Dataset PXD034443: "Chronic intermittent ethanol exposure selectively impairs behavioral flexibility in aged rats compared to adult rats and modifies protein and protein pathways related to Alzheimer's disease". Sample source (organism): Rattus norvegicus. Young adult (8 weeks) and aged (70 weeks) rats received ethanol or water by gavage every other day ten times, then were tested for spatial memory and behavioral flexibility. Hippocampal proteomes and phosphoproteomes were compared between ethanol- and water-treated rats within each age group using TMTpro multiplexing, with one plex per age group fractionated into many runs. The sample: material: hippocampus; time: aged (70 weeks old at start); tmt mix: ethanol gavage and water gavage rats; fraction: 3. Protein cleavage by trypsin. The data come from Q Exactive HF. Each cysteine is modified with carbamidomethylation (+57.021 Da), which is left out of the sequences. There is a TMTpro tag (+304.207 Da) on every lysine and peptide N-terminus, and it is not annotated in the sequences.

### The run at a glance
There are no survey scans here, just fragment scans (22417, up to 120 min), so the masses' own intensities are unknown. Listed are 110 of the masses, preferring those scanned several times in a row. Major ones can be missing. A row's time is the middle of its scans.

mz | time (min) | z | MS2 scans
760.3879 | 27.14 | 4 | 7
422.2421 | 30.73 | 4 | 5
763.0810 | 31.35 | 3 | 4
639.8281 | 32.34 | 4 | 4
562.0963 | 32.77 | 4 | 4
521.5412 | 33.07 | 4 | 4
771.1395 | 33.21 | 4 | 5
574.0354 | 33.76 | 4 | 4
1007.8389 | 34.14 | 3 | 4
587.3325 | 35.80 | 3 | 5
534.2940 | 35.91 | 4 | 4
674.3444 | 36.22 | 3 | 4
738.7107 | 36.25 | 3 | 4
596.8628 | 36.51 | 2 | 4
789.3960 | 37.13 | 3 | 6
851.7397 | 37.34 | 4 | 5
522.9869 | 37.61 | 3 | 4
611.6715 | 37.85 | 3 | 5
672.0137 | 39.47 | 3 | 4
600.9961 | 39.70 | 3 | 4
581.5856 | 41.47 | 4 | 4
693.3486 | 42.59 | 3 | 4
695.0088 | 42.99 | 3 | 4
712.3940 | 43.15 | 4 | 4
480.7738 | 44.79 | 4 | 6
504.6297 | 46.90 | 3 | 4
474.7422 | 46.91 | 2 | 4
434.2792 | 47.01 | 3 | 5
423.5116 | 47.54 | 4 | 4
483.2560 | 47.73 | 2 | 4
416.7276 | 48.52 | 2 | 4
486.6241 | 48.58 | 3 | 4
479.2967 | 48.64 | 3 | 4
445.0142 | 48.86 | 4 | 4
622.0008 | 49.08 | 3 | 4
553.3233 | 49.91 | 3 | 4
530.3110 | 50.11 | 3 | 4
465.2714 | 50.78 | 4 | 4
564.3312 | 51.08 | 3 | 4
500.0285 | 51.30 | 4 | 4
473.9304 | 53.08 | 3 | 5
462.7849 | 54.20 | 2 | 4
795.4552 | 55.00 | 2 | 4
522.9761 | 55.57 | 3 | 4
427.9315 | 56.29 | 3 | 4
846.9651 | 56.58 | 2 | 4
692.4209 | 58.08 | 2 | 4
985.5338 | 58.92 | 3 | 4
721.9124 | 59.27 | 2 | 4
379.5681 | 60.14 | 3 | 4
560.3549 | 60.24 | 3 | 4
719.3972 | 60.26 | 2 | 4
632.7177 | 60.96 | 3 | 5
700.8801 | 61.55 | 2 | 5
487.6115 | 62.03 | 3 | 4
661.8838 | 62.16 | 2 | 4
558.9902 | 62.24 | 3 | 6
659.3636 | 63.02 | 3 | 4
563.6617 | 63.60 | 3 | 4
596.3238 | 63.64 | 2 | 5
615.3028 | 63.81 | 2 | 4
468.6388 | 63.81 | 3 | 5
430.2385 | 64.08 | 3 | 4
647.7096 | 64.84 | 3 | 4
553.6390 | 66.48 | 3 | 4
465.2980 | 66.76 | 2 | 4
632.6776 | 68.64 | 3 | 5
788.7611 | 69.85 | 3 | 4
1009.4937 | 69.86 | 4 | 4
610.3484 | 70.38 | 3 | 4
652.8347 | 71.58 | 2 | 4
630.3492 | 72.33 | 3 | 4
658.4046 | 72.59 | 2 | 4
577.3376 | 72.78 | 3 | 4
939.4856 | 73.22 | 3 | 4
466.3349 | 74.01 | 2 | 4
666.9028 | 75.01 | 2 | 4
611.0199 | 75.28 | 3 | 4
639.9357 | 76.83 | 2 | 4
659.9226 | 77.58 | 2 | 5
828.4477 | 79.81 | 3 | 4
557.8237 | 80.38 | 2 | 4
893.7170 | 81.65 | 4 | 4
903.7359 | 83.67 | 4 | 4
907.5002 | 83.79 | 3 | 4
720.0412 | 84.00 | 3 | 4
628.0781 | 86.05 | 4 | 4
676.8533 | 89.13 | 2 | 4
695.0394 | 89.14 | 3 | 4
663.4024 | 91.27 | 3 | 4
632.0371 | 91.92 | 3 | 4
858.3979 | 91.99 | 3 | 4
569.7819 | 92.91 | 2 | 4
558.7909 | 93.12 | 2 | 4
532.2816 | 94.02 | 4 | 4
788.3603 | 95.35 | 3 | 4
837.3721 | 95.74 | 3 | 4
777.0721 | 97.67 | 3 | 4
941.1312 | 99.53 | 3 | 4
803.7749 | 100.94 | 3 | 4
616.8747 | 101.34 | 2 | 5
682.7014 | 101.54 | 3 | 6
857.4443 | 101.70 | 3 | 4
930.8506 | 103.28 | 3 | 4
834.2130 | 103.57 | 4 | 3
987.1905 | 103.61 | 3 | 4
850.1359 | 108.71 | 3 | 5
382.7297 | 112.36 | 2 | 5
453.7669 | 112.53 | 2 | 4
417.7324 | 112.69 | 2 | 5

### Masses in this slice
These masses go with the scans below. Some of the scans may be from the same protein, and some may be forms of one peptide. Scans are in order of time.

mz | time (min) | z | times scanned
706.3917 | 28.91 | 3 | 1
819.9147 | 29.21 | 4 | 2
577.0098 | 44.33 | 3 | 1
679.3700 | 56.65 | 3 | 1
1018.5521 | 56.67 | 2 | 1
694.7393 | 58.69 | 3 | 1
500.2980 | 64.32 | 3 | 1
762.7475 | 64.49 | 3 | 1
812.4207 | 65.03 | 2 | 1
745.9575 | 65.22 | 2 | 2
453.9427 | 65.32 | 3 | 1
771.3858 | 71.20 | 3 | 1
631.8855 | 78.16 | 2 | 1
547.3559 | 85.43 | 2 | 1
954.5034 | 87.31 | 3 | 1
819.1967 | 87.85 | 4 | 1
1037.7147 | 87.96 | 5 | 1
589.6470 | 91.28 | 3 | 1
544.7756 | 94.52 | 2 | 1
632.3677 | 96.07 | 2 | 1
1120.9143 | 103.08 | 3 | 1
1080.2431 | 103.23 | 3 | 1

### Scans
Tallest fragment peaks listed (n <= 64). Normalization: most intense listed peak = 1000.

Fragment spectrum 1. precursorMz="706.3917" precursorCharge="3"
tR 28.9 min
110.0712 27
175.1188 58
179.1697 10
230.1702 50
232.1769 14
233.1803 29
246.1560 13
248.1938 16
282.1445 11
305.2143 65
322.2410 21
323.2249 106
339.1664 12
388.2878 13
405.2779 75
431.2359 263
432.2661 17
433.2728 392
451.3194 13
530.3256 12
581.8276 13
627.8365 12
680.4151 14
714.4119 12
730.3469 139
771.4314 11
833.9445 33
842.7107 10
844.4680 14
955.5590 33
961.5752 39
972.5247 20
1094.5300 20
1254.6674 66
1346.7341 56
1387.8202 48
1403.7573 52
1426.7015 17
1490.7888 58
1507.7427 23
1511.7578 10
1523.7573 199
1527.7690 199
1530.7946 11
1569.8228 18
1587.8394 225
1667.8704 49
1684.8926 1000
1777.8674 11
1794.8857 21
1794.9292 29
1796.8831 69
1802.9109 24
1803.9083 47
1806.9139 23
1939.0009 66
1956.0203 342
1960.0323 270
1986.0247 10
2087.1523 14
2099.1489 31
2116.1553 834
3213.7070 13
Explained peaks: 175.1188 y1; 246.1560 y2; 431.2359 y4; 730.3469 y7; 581.8276 y8^2; 1346.7341 y10; 1403.7573 y11; 1490.7888 y12; 1587.8394 y13; 1684.8926 y14; 433.2728 b1; 530.3256 b2; 714.4119 b4; 771.4314 b5; 1387.8202 b8; 1569.8228 y13-18; 1667.8704 y14-17; 833.9445 y14-18^2; 405.2779 a1; 282.1445 internal PPS; 339.1664 internal PPSG; 305.2143 cleaved tag
Leading candidate: QPPSGPSKPSDGQAR
P(correct): 0.99
Alternatives: n/a
From: Leiomodin-1 (Lmod1, A0A0G2K0D3)

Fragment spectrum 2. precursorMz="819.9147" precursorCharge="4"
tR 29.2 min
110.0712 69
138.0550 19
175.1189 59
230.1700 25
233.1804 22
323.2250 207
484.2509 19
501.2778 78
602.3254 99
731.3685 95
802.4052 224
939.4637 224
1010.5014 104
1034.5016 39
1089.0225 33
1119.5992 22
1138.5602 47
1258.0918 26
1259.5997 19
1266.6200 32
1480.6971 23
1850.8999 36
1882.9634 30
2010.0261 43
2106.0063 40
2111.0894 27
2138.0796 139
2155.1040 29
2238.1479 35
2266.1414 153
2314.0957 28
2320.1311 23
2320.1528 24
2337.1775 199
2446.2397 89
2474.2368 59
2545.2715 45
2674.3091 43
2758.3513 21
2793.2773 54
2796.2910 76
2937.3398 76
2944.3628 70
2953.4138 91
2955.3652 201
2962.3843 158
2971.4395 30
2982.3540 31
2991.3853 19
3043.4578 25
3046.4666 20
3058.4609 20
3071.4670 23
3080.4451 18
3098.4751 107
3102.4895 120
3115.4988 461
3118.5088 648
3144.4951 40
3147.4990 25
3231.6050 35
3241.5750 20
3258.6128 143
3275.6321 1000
Explained peaks: -
Leading candidate: unidentified

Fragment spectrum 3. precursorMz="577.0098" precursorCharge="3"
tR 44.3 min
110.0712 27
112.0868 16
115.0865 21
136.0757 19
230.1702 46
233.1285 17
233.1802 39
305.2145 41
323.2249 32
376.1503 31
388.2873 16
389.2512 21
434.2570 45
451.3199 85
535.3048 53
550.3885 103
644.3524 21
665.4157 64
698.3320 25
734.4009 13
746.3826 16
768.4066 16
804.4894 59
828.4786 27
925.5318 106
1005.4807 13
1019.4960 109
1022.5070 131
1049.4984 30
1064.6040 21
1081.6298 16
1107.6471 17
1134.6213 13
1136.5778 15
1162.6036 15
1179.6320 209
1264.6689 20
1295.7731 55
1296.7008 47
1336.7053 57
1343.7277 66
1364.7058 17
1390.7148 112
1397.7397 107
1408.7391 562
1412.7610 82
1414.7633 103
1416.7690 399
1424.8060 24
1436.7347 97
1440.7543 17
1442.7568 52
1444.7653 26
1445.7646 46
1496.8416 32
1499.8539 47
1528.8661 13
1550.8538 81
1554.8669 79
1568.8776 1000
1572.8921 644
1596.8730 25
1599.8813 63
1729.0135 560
Explained peaks: 451.3199 y1; 550.3885 y2; 665.4157 y3; 828.4786 y4; 925.5318 y5; 1081.6298 y6; 1295.7731 y8; 434.2570 b1; 535.3048 b2; 804.4894 b4; 1064.6040 b6; 1179.6320 b7; 1162.6036 b7-17; 1729.0135 p; 112.0868 imm(R-17); 136.0757 imm(Y); 305.2145 cleaved tag
Leading candidate: ETLRPYDVK
P(correct): 0.90
Alternatives: n/a
From: Potassium voltage-gated channel subfamily KQT member 3 (Kcnq3, O88944) (or a close relative)

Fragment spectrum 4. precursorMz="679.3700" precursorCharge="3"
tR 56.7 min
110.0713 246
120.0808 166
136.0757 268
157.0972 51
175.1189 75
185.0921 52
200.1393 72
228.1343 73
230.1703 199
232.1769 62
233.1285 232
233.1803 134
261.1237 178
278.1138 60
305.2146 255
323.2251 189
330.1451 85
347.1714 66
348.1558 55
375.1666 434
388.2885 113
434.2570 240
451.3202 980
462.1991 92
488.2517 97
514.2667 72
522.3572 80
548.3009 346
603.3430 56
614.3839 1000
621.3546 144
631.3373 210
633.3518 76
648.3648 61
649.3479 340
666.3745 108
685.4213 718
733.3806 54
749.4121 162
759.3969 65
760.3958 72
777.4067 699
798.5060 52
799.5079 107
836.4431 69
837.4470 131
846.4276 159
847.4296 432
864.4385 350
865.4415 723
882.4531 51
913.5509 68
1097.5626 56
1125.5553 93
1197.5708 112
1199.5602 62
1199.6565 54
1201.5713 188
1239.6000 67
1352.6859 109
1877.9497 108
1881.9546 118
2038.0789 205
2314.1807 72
Explained peaks: 451.3202 y1; 614.3839 y2; 685.4213 y3; 798.5060 y4; 434.2570 b1; 548.3009 b2; 649.3479 b3; 777.4067 b4; 864.4385 b5; 631.3373 b3-18; 759.3969 b4-18; 846.4276 b5-18; 621.3546 a3; 749.4121 a4; 836.4431 a5; 157.0972 internal SP-28; 185.0921 internal SP; 200.1393 internal NL-28; 228.1343 internal NL; 233.1285 internal PY-28; 261.1237 internal PY; 278.1138 internal YN; 330.1451 internal SPY-18; 348.1558 internal SPY; 375.1666 internal PYN; 462.1991 internal SPYN; 488.2517 internal PYNL; 136.0757 imm(Y); 305.2146 cleaved tag
Leading candidate: ENTQSPYNLAYK
P(correct): 0.99
Alternatives: n/a
From: Renin receptor (Atp6ap2, Q6AXS4)

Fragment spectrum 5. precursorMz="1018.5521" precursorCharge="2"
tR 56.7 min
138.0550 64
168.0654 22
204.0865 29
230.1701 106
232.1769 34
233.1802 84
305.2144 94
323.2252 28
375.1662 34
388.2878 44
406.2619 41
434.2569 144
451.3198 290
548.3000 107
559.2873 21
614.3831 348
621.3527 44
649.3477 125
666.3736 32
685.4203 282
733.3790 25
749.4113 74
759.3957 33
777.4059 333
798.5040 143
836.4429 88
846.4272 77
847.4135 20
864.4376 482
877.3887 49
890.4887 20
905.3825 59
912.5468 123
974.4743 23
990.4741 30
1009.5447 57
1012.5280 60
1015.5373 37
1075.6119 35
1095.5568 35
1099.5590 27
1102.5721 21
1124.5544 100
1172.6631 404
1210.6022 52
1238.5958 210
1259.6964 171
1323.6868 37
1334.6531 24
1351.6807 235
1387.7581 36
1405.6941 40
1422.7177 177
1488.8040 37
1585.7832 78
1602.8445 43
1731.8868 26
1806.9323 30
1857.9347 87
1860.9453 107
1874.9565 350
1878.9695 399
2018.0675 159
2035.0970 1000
The same neutral mass as scan 4, at another charge and at about the same time. Recurring here: that scan's b2, b3, b4, b5, y1, y2, y3 and y4.
Explained peaks: 451.3198 y1; 614.3831 y2; 685.4203 y3; 798.5040 y4; 912.5468 y5; 1075.6119 y6; 1172.6631 y7; 1259.6964 y8; 1387.7581 y9; 1488.8040 y10; 1602.8445 y11; 434.2569 b1; 548.3000 b2; 649.3477 b3; 777.4059 b4; 864.4376 b5; 1124.5544 b7; 1238.5958 b8; 1351.6807 b9; 1422.7177 b10; 1585.7832 b11; 759.3957 b4-18; 846.4272 b5-18; 847.4135 b5-17; 1334.6531 b9-17; 1405.6941 b10-17; 406.2619 a1; 621.3527 a3; 749.4113 a4; 836.4429 a5; 1210.6022 a8; 1323.6868 a9; 1009.5447 p-18^2; 375.1662 internal PYN; 559.2873 internal PYNLA; 305.2144 cleaved tag
Leading candidate: ENTQSPYNLAYK
P(correct): 0.99
Alternatives: n/a
From: Renin receptor (Atp6ap2, Q6AXS4)

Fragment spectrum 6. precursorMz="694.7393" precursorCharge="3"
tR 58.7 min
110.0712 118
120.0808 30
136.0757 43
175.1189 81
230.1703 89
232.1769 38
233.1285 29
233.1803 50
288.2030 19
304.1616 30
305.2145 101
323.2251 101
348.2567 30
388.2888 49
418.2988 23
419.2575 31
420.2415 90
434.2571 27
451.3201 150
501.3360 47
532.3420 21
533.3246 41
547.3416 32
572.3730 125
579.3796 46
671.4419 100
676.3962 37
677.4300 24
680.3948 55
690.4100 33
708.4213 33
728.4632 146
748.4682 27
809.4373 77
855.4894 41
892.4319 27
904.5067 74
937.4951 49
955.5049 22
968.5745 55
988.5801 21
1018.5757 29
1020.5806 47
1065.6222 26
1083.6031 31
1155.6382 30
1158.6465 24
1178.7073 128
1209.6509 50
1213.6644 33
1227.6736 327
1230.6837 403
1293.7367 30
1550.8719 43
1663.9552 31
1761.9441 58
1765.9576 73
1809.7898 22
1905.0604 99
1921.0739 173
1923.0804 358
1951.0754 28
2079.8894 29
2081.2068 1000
Explained peaks: 175.1189 y1; 304.1616 y2; 1065.6222 y6; 1178.7073 y7; 1293.7367 y8; 1550.8719 y11; 1663.9552 y12; 419.2575 b1; 532.3420 b2; 690.4100 b4; 904.5067 b6; 305.2145 cleaved tag
Leading candidate: NIGTVDISIKEER
P(correct): 0.90
Alternatives: n/a
From: Neurexin-3 (Nrxn3, Q07310)

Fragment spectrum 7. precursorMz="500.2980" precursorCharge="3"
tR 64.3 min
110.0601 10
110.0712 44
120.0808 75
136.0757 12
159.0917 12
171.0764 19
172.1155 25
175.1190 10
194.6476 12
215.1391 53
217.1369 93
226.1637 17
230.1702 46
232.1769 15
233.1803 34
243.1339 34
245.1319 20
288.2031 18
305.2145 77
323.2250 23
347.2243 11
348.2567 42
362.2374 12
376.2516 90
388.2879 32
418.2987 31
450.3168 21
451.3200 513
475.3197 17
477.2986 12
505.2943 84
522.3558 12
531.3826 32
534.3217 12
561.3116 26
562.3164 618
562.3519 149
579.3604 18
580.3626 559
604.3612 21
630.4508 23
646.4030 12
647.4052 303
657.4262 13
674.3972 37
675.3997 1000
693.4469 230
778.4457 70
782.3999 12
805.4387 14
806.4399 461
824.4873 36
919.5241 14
Explained peaks: 451.3200 y1; 226.1637 y1^2; 580.3626 y2; 693.4469 y3; 347.2243 y3^2; 824.4873 y4; 376.2516 b1; 505.2943 b2; 562.3164 b3; 675.3997 b4; 806.4399 b5; 919.5241 b6; 562.3519 y2-18; 348.2567 a1; 477.2986 a2; 534.3217 a3; 647.4052 a4; 778.4457 a5; 215.1391 internal LE-28; 217.1369 internal LM-28; 243.1339 internal LE; 245.1319 internal LM; 305.2145 cleaved tag
Leading candidate: AEGLMLEK
P(correct): 0.99
Alternatives: n/a
From: Anoctamin (Ano3, F1M0A0)

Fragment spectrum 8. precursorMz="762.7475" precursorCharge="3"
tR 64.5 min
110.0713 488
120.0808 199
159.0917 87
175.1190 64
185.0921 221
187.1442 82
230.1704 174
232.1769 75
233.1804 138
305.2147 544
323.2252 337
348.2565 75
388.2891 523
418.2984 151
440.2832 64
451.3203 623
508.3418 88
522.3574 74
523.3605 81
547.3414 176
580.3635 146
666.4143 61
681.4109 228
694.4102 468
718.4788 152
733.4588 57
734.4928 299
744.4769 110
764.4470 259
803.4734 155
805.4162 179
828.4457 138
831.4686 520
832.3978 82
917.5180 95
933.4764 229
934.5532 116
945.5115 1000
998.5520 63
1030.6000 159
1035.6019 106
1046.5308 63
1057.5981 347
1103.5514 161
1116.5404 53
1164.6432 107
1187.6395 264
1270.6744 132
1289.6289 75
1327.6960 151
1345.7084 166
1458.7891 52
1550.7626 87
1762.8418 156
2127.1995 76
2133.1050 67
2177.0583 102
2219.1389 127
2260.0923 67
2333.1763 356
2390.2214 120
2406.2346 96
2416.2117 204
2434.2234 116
Explained peaks: 451.3203 y1; 580.3635 y2; 681.4109 y3; 828.4457 y4; 998.5520 y6; 418.2984 b1; 547.3414 b2; 694.4102 b3; 831.4686 b4; 945.5115 b5; 1187.6395 b7; 1345.7084 b9; 1458.7891 b10; 764.4470 y4-64; 934.5532 y6-64; 1035.6019 y7-64; 1164.6432 y8-64; 1270.6744 b8-18; 1327.6960 b9-18; 666.4143 a3; 803.4734 a4; 917.5180 a5; 110.0713 imm(H); 120.0808 imm(F); 305.2147 cleaved tag
Leading candidate: LEFHNIETGIM[Oxidation]TEK
P(correct): 0.99
Alternatives: n/a
From: Neurexin-3 (Nrxn3, Q07310)

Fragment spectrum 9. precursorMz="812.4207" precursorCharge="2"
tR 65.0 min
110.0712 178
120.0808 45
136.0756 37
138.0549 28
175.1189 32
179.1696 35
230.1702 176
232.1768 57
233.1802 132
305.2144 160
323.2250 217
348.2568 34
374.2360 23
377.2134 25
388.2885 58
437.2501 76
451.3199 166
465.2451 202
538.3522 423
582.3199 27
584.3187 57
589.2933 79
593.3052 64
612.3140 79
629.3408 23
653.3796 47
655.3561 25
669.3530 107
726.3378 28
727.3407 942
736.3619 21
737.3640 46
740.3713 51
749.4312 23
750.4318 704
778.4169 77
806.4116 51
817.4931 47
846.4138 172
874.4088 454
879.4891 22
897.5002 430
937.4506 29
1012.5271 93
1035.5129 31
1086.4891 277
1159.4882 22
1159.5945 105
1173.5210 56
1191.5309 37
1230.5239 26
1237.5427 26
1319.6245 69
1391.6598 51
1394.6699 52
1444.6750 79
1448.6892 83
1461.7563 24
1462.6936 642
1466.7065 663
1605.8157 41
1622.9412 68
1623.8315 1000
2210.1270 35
Explained peaks: 451.3199 y1; 538.3522 y2; 653.3796 y3; 750.4318 y4; 897.5002 y5; 1012.5271 y6; 1159.5945 y7; 465.2451 b1; 612.3140 b2; 727.3407 b3; 874.4088 b4; 1086.4891 b6; 1173.5210 b7; 879.4891 y5-18; 437.2501 a1; 584.3187 a2; 846.4138 a4; 1623.8315 p; 120.0808 imm(F); 305.2144 cleaved tag
Leading candidate: CFDFPDSK
P(correct): 0.99
Alternatives: n/a
From: Vacuolar protein sorting 13 homolog C (Vps13c, A0A8I5ZMR7)

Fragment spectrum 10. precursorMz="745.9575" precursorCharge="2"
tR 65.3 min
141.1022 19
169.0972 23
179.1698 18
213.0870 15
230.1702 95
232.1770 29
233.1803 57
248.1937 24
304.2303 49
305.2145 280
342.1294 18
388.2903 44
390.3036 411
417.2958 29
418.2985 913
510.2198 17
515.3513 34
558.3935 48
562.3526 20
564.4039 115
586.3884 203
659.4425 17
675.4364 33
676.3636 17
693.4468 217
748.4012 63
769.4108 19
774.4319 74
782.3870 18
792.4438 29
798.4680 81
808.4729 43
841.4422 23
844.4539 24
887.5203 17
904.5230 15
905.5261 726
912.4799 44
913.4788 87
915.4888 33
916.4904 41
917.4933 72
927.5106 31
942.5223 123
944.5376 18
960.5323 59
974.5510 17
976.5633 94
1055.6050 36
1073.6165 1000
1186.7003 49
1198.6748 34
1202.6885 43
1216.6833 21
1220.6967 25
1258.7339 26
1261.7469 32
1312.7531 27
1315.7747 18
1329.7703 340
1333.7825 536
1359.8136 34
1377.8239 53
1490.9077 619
Explained peaks: 564.4039 y2; 693.4468 y3; 808.4729 y4; 905.5261 y5; 976.5633 y6; 1073.6165 y7; 418.2985 b1; 515.3513 b2; 586.3884 b3; 798.4680 b5; 927.5106 b6; 1359.8136 b7; 675.4364 y3-18; 887.5203 y5-18; 1055.6050 y7-18; 390.3036 a1; 558.3935 a3; 1490.9077 p; 141.1022 internal PA-28; 169.0972 internal PA; 213.0870 internal PD; 342.1294 internal PDE; 510.2198 internal PAPDE; 562.3526 internal EK; 774.4319 internal PDEK; 942.5223 internal PAPDEK; 305.2145 cleaved tag
Leading candidate: LPAPDEKI
P(correct): 0.99
Alternatives: n/a
From: Alpha-1,4 glucan phosphorylase (Pygm, B1WBU9)

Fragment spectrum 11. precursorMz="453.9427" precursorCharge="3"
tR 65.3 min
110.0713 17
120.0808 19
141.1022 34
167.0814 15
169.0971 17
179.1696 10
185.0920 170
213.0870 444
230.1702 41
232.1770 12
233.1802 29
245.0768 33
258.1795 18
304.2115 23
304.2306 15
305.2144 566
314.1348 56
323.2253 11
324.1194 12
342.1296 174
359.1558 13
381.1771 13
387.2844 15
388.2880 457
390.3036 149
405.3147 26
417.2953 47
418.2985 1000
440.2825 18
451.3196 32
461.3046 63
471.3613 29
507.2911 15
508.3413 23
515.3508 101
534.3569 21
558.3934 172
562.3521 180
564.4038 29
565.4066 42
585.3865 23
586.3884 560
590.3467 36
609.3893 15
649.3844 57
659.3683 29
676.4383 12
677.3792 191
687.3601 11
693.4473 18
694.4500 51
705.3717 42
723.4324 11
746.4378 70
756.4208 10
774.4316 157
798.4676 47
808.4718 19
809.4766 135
Relative to scan 10, this peptide measures about 131.09 Da lighter. Shared peaks include scan 10's b1, b2, b3 and b5. Shifted by that mass: scan 10's y3 to 562.3521 (y2 here), y4 to 677.3792 (y3 here), y5 to 774.4316 (y4 here).
Explained peaks: 451.3196 y1; 562.3521 y2; 677.3792 y3; 774.4316 y4; 418.2985 b1; 515.3508 b2; 586.3884 b3; 798.4676 b5; 659.3683 y3-18; 756.4208 y4-18; 390.3036 a1; 558.3934 a3; 141.1022 internal PA-28; 169.0971 internal PA; 185.0920 internal PD-28; 213.0870 internal PD; 324.1194 internal PDE[Dehydrated]; 381.1771 internal PAPD; 305.2144 cleaved tag
Leading candidate: LPAPDE[Dehydrated]K
P(correct): 0.90
Alternatives: n/a
From: Alpha-1,4 glucan phosphorylase (Pygm, B1WBU9)

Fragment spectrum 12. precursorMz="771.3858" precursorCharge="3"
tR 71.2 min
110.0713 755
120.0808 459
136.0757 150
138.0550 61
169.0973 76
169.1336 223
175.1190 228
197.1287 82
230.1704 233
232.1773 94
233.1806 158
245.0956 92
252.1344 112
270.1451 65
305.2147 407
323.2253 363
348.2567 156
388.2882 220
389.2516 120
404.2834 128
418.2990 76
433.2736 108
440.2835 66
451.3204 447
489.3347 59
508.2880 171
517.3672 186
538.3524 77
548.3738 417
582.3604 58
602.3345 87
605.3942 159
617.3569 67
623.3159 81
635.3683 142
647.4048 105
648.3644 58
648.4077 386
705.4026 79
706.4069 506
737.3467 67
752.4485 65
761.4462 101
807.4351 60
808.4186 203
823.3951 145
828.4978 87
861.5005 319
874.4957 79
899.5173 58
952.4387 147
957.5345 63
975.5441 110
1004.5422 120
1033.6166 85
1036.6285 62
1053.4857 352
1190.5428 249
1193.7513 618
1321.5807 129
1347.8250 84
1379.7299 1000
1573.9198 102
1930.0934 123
Explained peaks: 175.1190 y1; 508.2880 y4; 623.3159 y5; 823.3951 y7; 952.4387 y8; 1053.4857 y9; 1190.5428 y10; 1321.5807 y11; 404.2834 b1; 517.3672 b2; 648.4077 b3; 828.4978 b5-64; 110.0713 imm(H); 120.0808 imm(F); 305.2147 cleaved tag
Leading candidate: VIMPM[Oxidation]VMHTEAEDVSFR
P(correct): 0.95
Alternatives: n/a
From: Neurexin-3 (Nrxn3, Q07310)

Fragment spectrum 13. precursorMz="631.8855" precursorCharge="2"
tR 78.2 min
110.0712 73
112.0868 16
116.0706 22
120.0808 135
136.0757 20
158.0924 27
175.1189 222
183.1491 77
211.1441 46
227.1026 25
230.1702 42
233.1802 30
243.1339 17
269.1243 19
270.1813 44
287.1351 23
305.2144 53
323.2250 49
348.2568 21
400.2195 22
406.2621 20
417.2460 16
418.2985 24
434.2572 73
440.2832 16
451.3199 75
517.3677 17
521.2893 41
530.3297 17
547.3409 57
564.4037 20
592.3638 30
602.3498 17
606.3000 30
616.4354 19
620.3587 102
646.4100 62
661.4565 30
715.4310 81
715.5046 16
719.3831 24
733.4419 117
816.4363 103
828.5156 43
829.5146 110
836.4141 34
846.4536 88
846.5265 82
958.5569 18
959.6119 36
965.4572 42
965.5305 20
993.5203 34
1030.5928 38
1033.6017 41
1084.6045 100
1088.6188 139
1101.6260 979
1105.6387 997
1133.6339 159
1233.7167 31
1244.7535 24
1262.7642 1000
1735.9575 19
Explained peaks: 175.1189 y1; 417.2460 y3; 530.3297 y4; 829.5146 y7; 434.2572 b1; 547.3409 b2; 646.4100 b3; 733.4419 b4; 846.5265 b5; 959.6119 b6; 158.0924 y1-17; 287.1351 y2-17; 400.2195 y3-17; 715.4310 b4-18; 828.5156 b5-18; 406.2621 a1; 1262.7642 p; 112.0868 imm(R-17); 305.2144 cleaved tag
Leading candidate: ELVSLLER
P(correct): 0.99
Alternatives: n/a
From: RING finger protein 150 (Rnf150, D3ZV56)

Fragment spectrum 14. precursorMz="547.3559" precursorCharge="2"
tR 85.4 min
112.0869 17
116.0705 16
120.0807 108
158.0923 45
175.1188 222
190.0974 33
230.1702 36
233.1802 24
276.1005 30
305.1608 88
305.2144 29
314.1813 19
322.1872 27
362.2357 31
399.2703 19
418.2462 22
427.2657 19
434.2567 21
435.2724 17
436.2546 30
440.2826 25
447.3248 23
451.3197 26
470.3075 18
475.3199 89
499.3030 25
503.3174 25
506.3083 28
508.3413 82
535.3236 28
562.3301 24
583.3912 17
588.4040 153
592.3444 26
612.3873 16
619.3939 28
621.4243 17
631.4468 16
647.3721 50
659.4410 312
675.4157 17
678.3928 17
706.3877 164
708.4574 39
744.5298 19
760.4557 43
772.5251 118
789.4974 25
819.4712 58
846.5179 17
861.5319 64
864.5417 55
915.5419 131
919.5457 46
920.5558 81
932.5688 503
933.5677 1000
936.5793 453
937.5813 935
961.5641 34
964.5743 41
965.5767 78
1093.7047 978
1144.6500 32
Explained peaks: 175.1188 y1; 322.1872 y2; 435.2724 y3; 506.3083 y4; 619.3939 y5; 362.2357 b1; 475.3199 b2; 588.4040 b3; 659.4410 b4; 772.5251 b5; 158.0923 y1-17; 305.1608 y2-17; 418.2462 y3-17; 447.3248 a2; 631.4468 a4; 744.5298 a5; 1093.7047 p; 112.0869 imm(R-17); 120.0807 imm(F); 305.2144 cleaved tag
Leading candidate: GILAIFR
P(correct): 0.99
Alternatives: n/a
From: Leiomodin-1 (Lmod1, A0A0G2K0D3)

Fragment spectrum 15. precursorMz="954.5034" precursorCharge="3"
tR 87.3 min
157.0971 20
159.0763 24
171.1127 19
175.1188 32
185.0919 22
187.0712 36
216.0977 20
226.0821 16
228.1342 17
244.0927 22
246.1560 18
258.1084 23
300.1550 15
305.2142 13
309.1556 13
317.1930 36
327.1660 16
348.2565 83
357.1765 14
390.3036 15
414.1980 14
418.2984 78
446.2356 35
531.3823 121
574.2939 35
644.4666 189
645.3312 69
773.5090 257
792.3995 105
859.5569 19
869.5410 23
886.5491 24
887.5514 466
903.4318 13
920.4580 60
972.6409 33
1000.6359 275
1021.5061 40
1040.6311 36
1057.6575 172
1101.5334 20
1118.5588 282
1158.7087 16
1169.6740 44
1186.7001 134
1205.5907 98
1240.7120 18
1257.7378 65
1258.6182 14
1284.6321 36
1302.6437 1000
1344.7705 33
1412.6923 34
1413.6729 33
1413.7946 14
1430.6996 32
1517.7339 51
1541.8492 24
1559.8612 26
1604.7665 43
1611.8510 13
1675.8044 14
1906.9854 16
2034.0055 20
Explained peaks: 175.1188 y1; 246.1560 y2; 317.1930 y3; 446.2356 y4; 574.2939 y5; 645.3312 y6; 792.3995 y7; 920.4580 y8; 1021.5061 y9; 1118.5588 y10; 1205.5907 y11; 1302.6437 y12; 1430.6996 y13; 1517.7339 y14; 1604.7665 y15; 1675.8044 y16; 418.2984 b1; 531.3823 b2; 644.4666 b3; 773.5090 b4; 887.5514 b5; 1000.6359 b6; 1057.6575 b7; 1186.7001 b8; 1257.7378 b9; 1344.7705 b10; 1559.8612 b12; 903.4318 y8-17; 1101.5334 y10-17; 1284.6321 y12-18; 1412.6923 y13-18; 1413.6729 y13-17; 869.5410 b5-18; 1040.6311 b7-17; 1169.6740 b8-17; 1240.7120 b9-17; 1413.7946 b11-18; 1541.8492 b12-18; 390.3036 a1; 859.5569 a5; 972.6409 a6; 1158.7087 a8; 157.0971 internal PS-28; 159.0763 internal AS; 171.1127 internal LG; 185.0919 internal PS; 187.0712 internal GE; 216.0977 internal SQ; 226.0821 internal EN-18; 228.1342 internal NL; 244.0927 internal EN; 258.1084 internal QE; 300.1550 internal LGE; 309.1556 internal PTQ-18; 327.1660 internal PTQ; 357.1765 internal LEN; 414.1980 internal ENLG; 305.2142 cleaved tag
Leading candidate: ILLENLGEASSQPSPTQFAQEAAR
P(correct): 0.99
Alternatives: n/a
From: Vacuolar protein sorting 13 homolog C (Vps13c, A0A8I5ZMR7)

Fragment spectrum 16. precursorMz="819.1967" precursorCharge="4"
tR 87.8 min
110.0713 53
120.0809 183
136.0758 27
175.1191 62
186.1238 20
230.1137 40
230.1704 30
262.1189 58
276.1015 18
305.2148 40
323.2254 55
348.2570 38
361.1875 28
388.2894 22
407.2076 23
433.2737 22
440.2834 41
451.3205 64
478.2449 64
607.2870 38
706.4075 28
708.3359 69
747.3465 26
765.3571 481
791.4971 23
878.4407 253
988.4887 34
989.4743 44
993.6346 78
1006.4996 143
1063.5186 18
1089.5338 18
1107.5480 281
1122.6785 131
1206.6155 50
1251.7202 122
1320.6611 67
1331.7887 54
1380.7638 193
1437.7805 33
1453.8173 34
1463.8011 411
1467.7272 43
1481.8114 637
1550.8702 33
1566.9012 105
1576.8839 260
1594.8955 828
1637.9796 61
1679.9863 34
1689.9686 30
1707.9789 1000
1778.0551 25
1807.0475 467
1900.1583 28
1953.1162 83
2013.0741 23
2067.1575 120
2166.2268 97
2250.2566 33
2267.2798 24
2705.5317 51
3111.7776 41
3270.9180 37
Explained peaks: 175.1191 y1; 407.2076 y3; 478.2449 y4; 607.2870 y5; 708.3359 y6; 765.3571 y7; 878.4407 y8; 1006.4996 y9; 1107.5480 y10; 1206.6155 y11; 1320.6611 y12; 1467.7272 y13; 433.2737 b1; 993.6346 b3; 1122.6785 b4; 1251.7202 b5; 1380.7638 b6; 1481.8114 b7; 1594.8955 b8; 1707.9789 b9; 1807.0475 b10; 747.3465 y7-18; 988.4887 y9-18; 989.4743 y9-17; 1089.5338 y10-18; 1463.8011 b7-18; 1576.8839 b8-18; 1689.9686 b9-18; 2250.2566 b14-18; 1453.8173 a7; 1566.9012 a8; 1679.9863 a9; 230.1137 internal TQ; 262.1189 internal FN; 361.1875 internal VFN; 120.0809 imm(F); 305.2148 cleaved tag
Leading candidate: QQKEEETILVFNVTQLGTEATMR
P(correct): 0.99
Alternatives: n/a
From: Vacuolar protein sorting 13 homolog C (Vps13c, A0A8I5ZMR7)

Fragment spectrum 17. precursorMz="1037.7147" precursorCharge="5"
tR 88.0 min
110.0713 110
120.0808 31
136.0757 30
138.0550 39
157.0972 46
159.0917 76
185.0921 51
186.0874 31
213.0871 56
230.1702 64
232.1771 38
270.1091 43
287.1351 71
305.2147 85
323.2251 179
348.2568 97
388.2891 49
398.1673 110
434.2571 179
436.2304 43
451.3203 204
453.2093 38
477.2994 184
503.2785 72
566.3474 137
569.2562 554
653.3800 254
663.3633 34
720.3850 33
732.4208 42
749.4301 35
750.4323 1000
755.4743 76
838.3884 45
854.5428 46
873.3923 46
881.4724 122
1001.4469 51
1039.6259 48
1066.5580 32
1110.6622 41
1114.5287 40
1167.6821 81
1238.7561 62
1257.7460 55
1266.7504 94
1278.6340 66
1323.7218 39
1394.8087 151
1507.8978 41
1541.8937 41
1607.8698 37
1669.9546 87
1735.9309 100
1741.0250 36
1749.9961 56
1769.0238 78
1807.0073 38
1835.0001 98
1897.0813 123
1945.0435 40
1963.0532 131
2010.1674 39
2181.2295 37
Explained peaks: -
Leading candidate: no reliable match

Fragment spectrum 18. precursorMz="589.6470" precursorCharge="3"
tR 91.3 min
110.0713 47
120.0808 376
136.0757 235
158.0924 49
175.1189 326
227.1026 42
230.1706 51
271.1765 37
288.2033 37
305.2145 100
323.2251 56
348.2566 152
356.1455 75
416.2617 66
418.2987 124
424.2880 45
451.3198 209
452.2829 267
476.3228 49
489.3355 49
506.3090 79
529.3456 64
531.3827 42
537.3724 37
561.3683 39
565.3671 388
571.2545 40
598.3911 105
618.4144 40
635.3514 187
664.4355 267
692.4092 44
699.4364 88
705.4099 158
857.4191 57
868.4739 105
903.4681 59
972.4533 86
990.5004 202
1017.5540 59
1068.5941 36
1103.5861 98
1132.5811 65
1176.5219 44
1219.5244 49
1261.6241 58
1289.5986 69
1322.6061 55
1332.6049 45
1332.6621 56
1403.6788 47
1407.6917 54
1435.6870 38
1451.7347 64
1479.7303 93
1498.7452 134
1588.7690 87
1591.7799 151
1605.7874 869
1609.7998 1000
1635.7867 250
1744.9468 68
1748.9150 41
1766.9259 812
Explained peaks: 175.1189 y1; 288.2033 y2; 506.3090 y4; 635.3514 y5; 418.2987 b1; 531.3827 b2; 618.4144 b3; 1017.5540 b6; 1132.5811 b7; 1261.6241 b8; 1332.6621 b9; 1479.7303 b10; 158.0924 y1-17; 271.1765 y2-17; 1219.5244 y10-17; 1332.6049 y11-17; 1451.7347 a10; 1766.9259 p; 120.0808 imm(F); 136.0757 imm(Y); 305.2145 cleaved tag
Leading candidate: LLSYVDDEAFIR with a sodium ion in place of a proton (+21.982 Da) (unlocalised)
P(correct): 0.90
Alternatives: n/a
From: Alpha-1,4 glucan phosphorylase (Pygm, B1WBU9)

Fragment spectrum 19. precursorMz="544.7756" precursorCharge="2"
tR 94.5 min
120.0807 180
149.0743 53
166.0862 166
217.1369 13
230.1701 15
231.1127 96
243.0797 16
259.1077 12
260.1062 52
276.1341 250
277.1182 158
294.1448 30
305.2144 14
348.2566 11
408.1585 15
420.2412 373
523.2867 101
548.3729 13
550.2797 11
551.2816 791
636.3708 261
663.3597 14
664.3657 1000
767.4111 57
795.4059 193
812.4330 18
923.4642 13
Explained peaks: -
Leading candidate: no confident match

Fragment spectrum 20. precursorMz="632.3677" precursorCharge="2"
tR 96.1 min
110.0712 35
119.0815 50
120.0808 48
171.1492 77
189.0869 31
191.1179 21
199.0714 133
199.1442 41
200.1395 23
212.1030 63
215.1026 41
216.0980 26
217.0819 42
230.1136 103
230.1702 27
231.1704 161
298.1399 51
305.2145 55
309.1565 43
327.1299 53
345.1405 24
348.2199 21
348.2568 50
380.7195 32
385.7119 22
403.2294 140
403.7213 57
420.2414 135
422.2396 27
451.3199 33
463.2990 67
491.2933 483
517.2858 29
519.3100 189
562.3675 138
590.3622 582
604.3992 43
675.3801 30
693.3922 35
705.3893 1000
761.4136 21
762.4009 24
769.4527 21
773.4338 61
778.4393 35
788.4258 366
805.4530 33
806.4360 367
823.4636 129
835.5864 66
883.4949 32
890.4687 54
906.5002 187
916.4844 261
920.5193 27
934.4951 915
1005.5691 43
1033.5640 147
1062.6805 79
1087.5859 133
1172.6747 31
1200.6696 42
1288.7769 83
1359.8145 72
Explained peaks: 231.1704 y2; 773.4338 y7; 491.2933 b1; 590.3622 b2; 705.3893 b3; 806.4360 b4; 934.4951 b5; 1033.5640 b6; 788.4258 b4-18; 916.4844 b5-18; 463.2990 a1; 562.3675 a2; 778.4393 a4; 906.5002 a5; 1005.5691 a6; 171.1492 internal VV-28; 189.0869 internal DT-28; 199.0714 internal DT-18; 199.1442 internal VV; 212.1030 internal TQ-18; 215.1026 internal VD; 217.0819 internal DT; 230.1136 internal TQ; 327.1299 internal DTQ-18; 345.1405 internal DTQ; 305.2145 cleaved tag
Leading candidate: WVDTQVVL
P(correct): 0.98
Alternatives: n/a
From: Alpha-1,4 glucan phosphorylase (Pygm, B1WBU9) (or a close relative)

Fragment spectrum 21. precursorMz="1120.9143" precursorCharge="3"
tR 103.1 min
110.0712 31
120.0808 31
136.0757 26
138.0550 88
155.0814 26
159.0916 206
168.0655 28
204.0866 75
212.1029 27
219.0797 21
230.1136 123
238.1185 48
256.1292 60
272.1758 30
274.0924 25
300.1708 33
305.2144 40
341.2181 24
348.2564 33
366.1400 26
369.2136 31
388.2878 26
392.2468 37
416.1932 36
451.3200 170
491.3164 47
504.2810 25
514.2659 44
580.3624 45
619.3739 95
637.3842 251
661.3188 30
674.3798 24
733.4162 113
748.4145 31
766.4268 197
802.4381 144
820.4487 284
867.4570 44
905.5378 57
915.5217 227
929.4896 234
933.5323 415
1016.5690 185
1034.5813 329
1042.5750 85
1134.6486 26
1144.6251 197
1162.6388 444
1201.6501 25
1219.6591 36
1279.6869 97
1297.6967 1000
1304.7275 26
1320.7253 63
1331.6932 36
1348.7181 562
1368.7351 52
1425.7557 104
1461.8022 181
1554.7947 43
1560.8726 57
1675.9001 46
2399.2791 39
Explained peaks: 451.3200 y1; 580.3624 y2; 637.3842 y3; 766.4268 y4; 929.4896 y5; 1042.5750 y6; 1297.6967 y9; 1368.7351 y10; 1425.7557 y11; 1554.7947 y12; 392.2468 b1; 491.3164 b2; 619.3739 b3; 733.4162 b4; 820.4487 b5; 933.5323 b6; 1034.5813 b7; 1162.6388 b8; 1348.7181 b9; 1461.8022 b10; 1560.8726 b11; 1675.9001 b12; 748.4145 y4-18; 1279.6869 y9-18; 802.4381 b5-18; 915.5217 b6-18; 1016.5690 b7-18; 1144.6251 b8-18; 1331.6932 b9-17; 905.5378 a6; 1134.6486 a8; 1320.7253 a9; 155.0814 internal PG; 212.1029 internal TQ-18; 230.1136 internal TQ; 238.1185 internal PGT-18; 256.1292 internal PGT; 272.1758 internal WI-28; 300.1708 internal WI; 369.2136 internal PGTL; 416.1932 internal TQW; 514.2659 internal WIVD; 661.3188 internal PGTLYE; 136.0757 imm(Y); 159.0916 imm(W); 305.2144 cleaved tag
Leading candidate: SVQNSITQWIVDMEGAPGTLYEGEK
P(correct): 0.99
Alternatives: n/a
From: Ubiquitin-conjugating enzyme E2 W (Ube2w, B5DEI4)

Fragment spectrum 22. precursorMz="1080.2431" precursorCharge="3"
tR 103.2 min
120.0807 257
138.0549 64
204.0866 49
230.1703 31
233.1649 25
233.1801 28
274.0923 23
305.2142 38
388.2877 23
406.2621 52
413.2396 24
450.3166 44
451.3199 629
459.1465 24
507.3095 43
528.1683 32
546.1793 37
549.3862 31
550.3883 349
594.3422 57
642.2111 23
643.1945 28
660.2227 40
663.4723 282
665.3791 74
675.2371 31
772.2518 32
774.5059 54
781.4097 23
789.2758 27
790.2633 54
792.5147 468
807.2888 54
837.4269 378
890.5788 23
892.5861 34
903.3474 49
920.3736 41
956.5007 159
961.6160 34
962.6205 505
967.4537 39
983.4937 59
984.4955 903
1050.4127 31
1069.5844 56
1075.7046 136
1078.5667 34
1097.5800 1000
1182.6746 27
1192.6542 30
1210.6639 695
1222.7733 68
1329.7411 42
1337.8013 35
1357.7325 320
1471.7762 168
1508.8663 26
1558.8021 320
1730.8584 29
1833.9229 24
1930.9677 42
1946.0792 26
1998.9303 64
Explained peaks: 451.3199 y1; 550.3883 y2; 663.4723 y3; 792.5147 y4; 962.6205 y6; 1075.7046 y7; 1222.7733 y8; 1337.8013 y9; 1508.8663 y11; 406.2621 b1; 507.3095 b2; 594.3422 b3; 665.3791 b4; 837.4269 b6; 984.4955 b7; 1097.5800 b8; 1210.6639 b9; 1357.7325 b10; 1471.7762 b11; 1558.8021 b12; 1730.8584 b14; 774.5059 y4-18; 1192.6542 b9-18; 1998.9303 b17-18; 956.5007 a7; 1069.5844 a8; 1182.6746 a9; 1329.7411 a10; 413.2396 internal IAVE; 120.0807 imm(F); 305.2142 cleaved tag
Leading candidate: TTSADGFILFNSGDGNDFIAVELVK
P(correct): 0.99
Alternatives: n/a
From: Neurexin-3 (Nrxn3, Q07310) (or a close relative)

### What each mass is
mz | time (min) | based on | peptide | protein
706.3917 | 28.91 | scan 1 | QPPSGPSKPSDGQAR | Lmod1
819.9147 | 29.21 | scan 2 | not assigned | -
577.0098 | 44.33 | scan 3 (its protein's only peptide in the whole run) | ETLRPYDVK | Kcnq3 (or a close relative) (rests on one peptide)
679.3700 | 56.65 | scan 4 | ENTQSPYNLAYK | Atp6ap2
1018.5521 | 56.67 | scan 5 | ENTQSPYNLAYK | Atp6ap2
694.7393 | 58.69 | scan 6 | NIGTVDISIKEER | Nrxn3
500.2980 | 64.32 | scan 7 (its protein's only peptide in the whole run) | AEGLMLEK | Ano3 (rests on one peptide)
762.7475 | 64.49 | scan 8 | LEFHNIETGIM[Oxidation]TEK | Nrxn3
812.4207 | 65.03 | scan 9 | CFDFPDSK | Vps13c
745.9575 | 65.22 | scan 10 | LPAPDEKI | Pygm
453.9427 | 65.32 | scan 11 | LPAPDE[Dehydrated]K | Pygm
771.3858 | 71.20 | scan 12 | VIMPM[Oxidation]VMHTEAEDVSFR | Nrxn3
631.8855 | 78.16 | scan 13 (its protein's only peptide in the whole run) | ELVSLLER | Rnf150 (rests on one peptide)
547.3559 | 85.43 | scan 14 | GILAIFR | Lmod1
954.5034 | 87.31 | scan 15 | ILLENLGEASSQPSPTQFAQEAAR | Vps13c
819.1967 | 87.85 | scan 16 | QQKEEETILVFNVTQLGTEATMR | Vps13c
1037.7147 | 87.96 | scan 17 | not assigned | -
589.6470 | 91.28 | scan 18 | LLSYVDDEAFIR with a sodium ion in place of a proton (+21.982 Da); the site is not settled | Pygm
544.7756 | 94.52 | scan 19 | not assigned | -
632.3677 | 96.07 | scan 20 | WVDTQVVL | Pygm (or a close relative)
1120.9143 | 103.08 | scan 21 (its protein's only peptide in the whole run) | SVQNSITQWIVDMEGAPGTLYEGEK | Ube2w (rests on one peptide)
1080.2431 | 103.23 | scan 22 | TTSADGFILFNSGDGNDFIAVELVK | Nrxn3 (or a close relative)

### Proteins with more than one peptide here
- Scans 1 and 14: 2 peptides of Leiomodin-1 (Lmod1, A0A0G2K0D3). These scans cover residues 289-303 and 398-404 of its 595 residues.
- Scans 6, 8, 12 and 22: 4 peptides of Neurexin-3 (Nrxn3, Q07310). These scans cover residues 700-716, 812-825, 905-929 and 1162-1174 of its 1578 residues. 1 of the peptides could also come from a close relative.
- Scans 9, 15 and 16: 3 peptides of Vacuolar protein sorting 13 homolog C (Vps13c, A0A8I5ZMR7). These scans cover residues 903-925, 1456-1463 and 1855-1878 of its 3718 residues.
- Scans 10, 11, 18 and 20: 4 peptides of Alpha-1,4 glucan phosphorylase (Pygm, B1WBU9). These scans cover residues 216-223, 522-533 and 835-842 of its 842 residues. 1 of the peptides could also come from a close relative.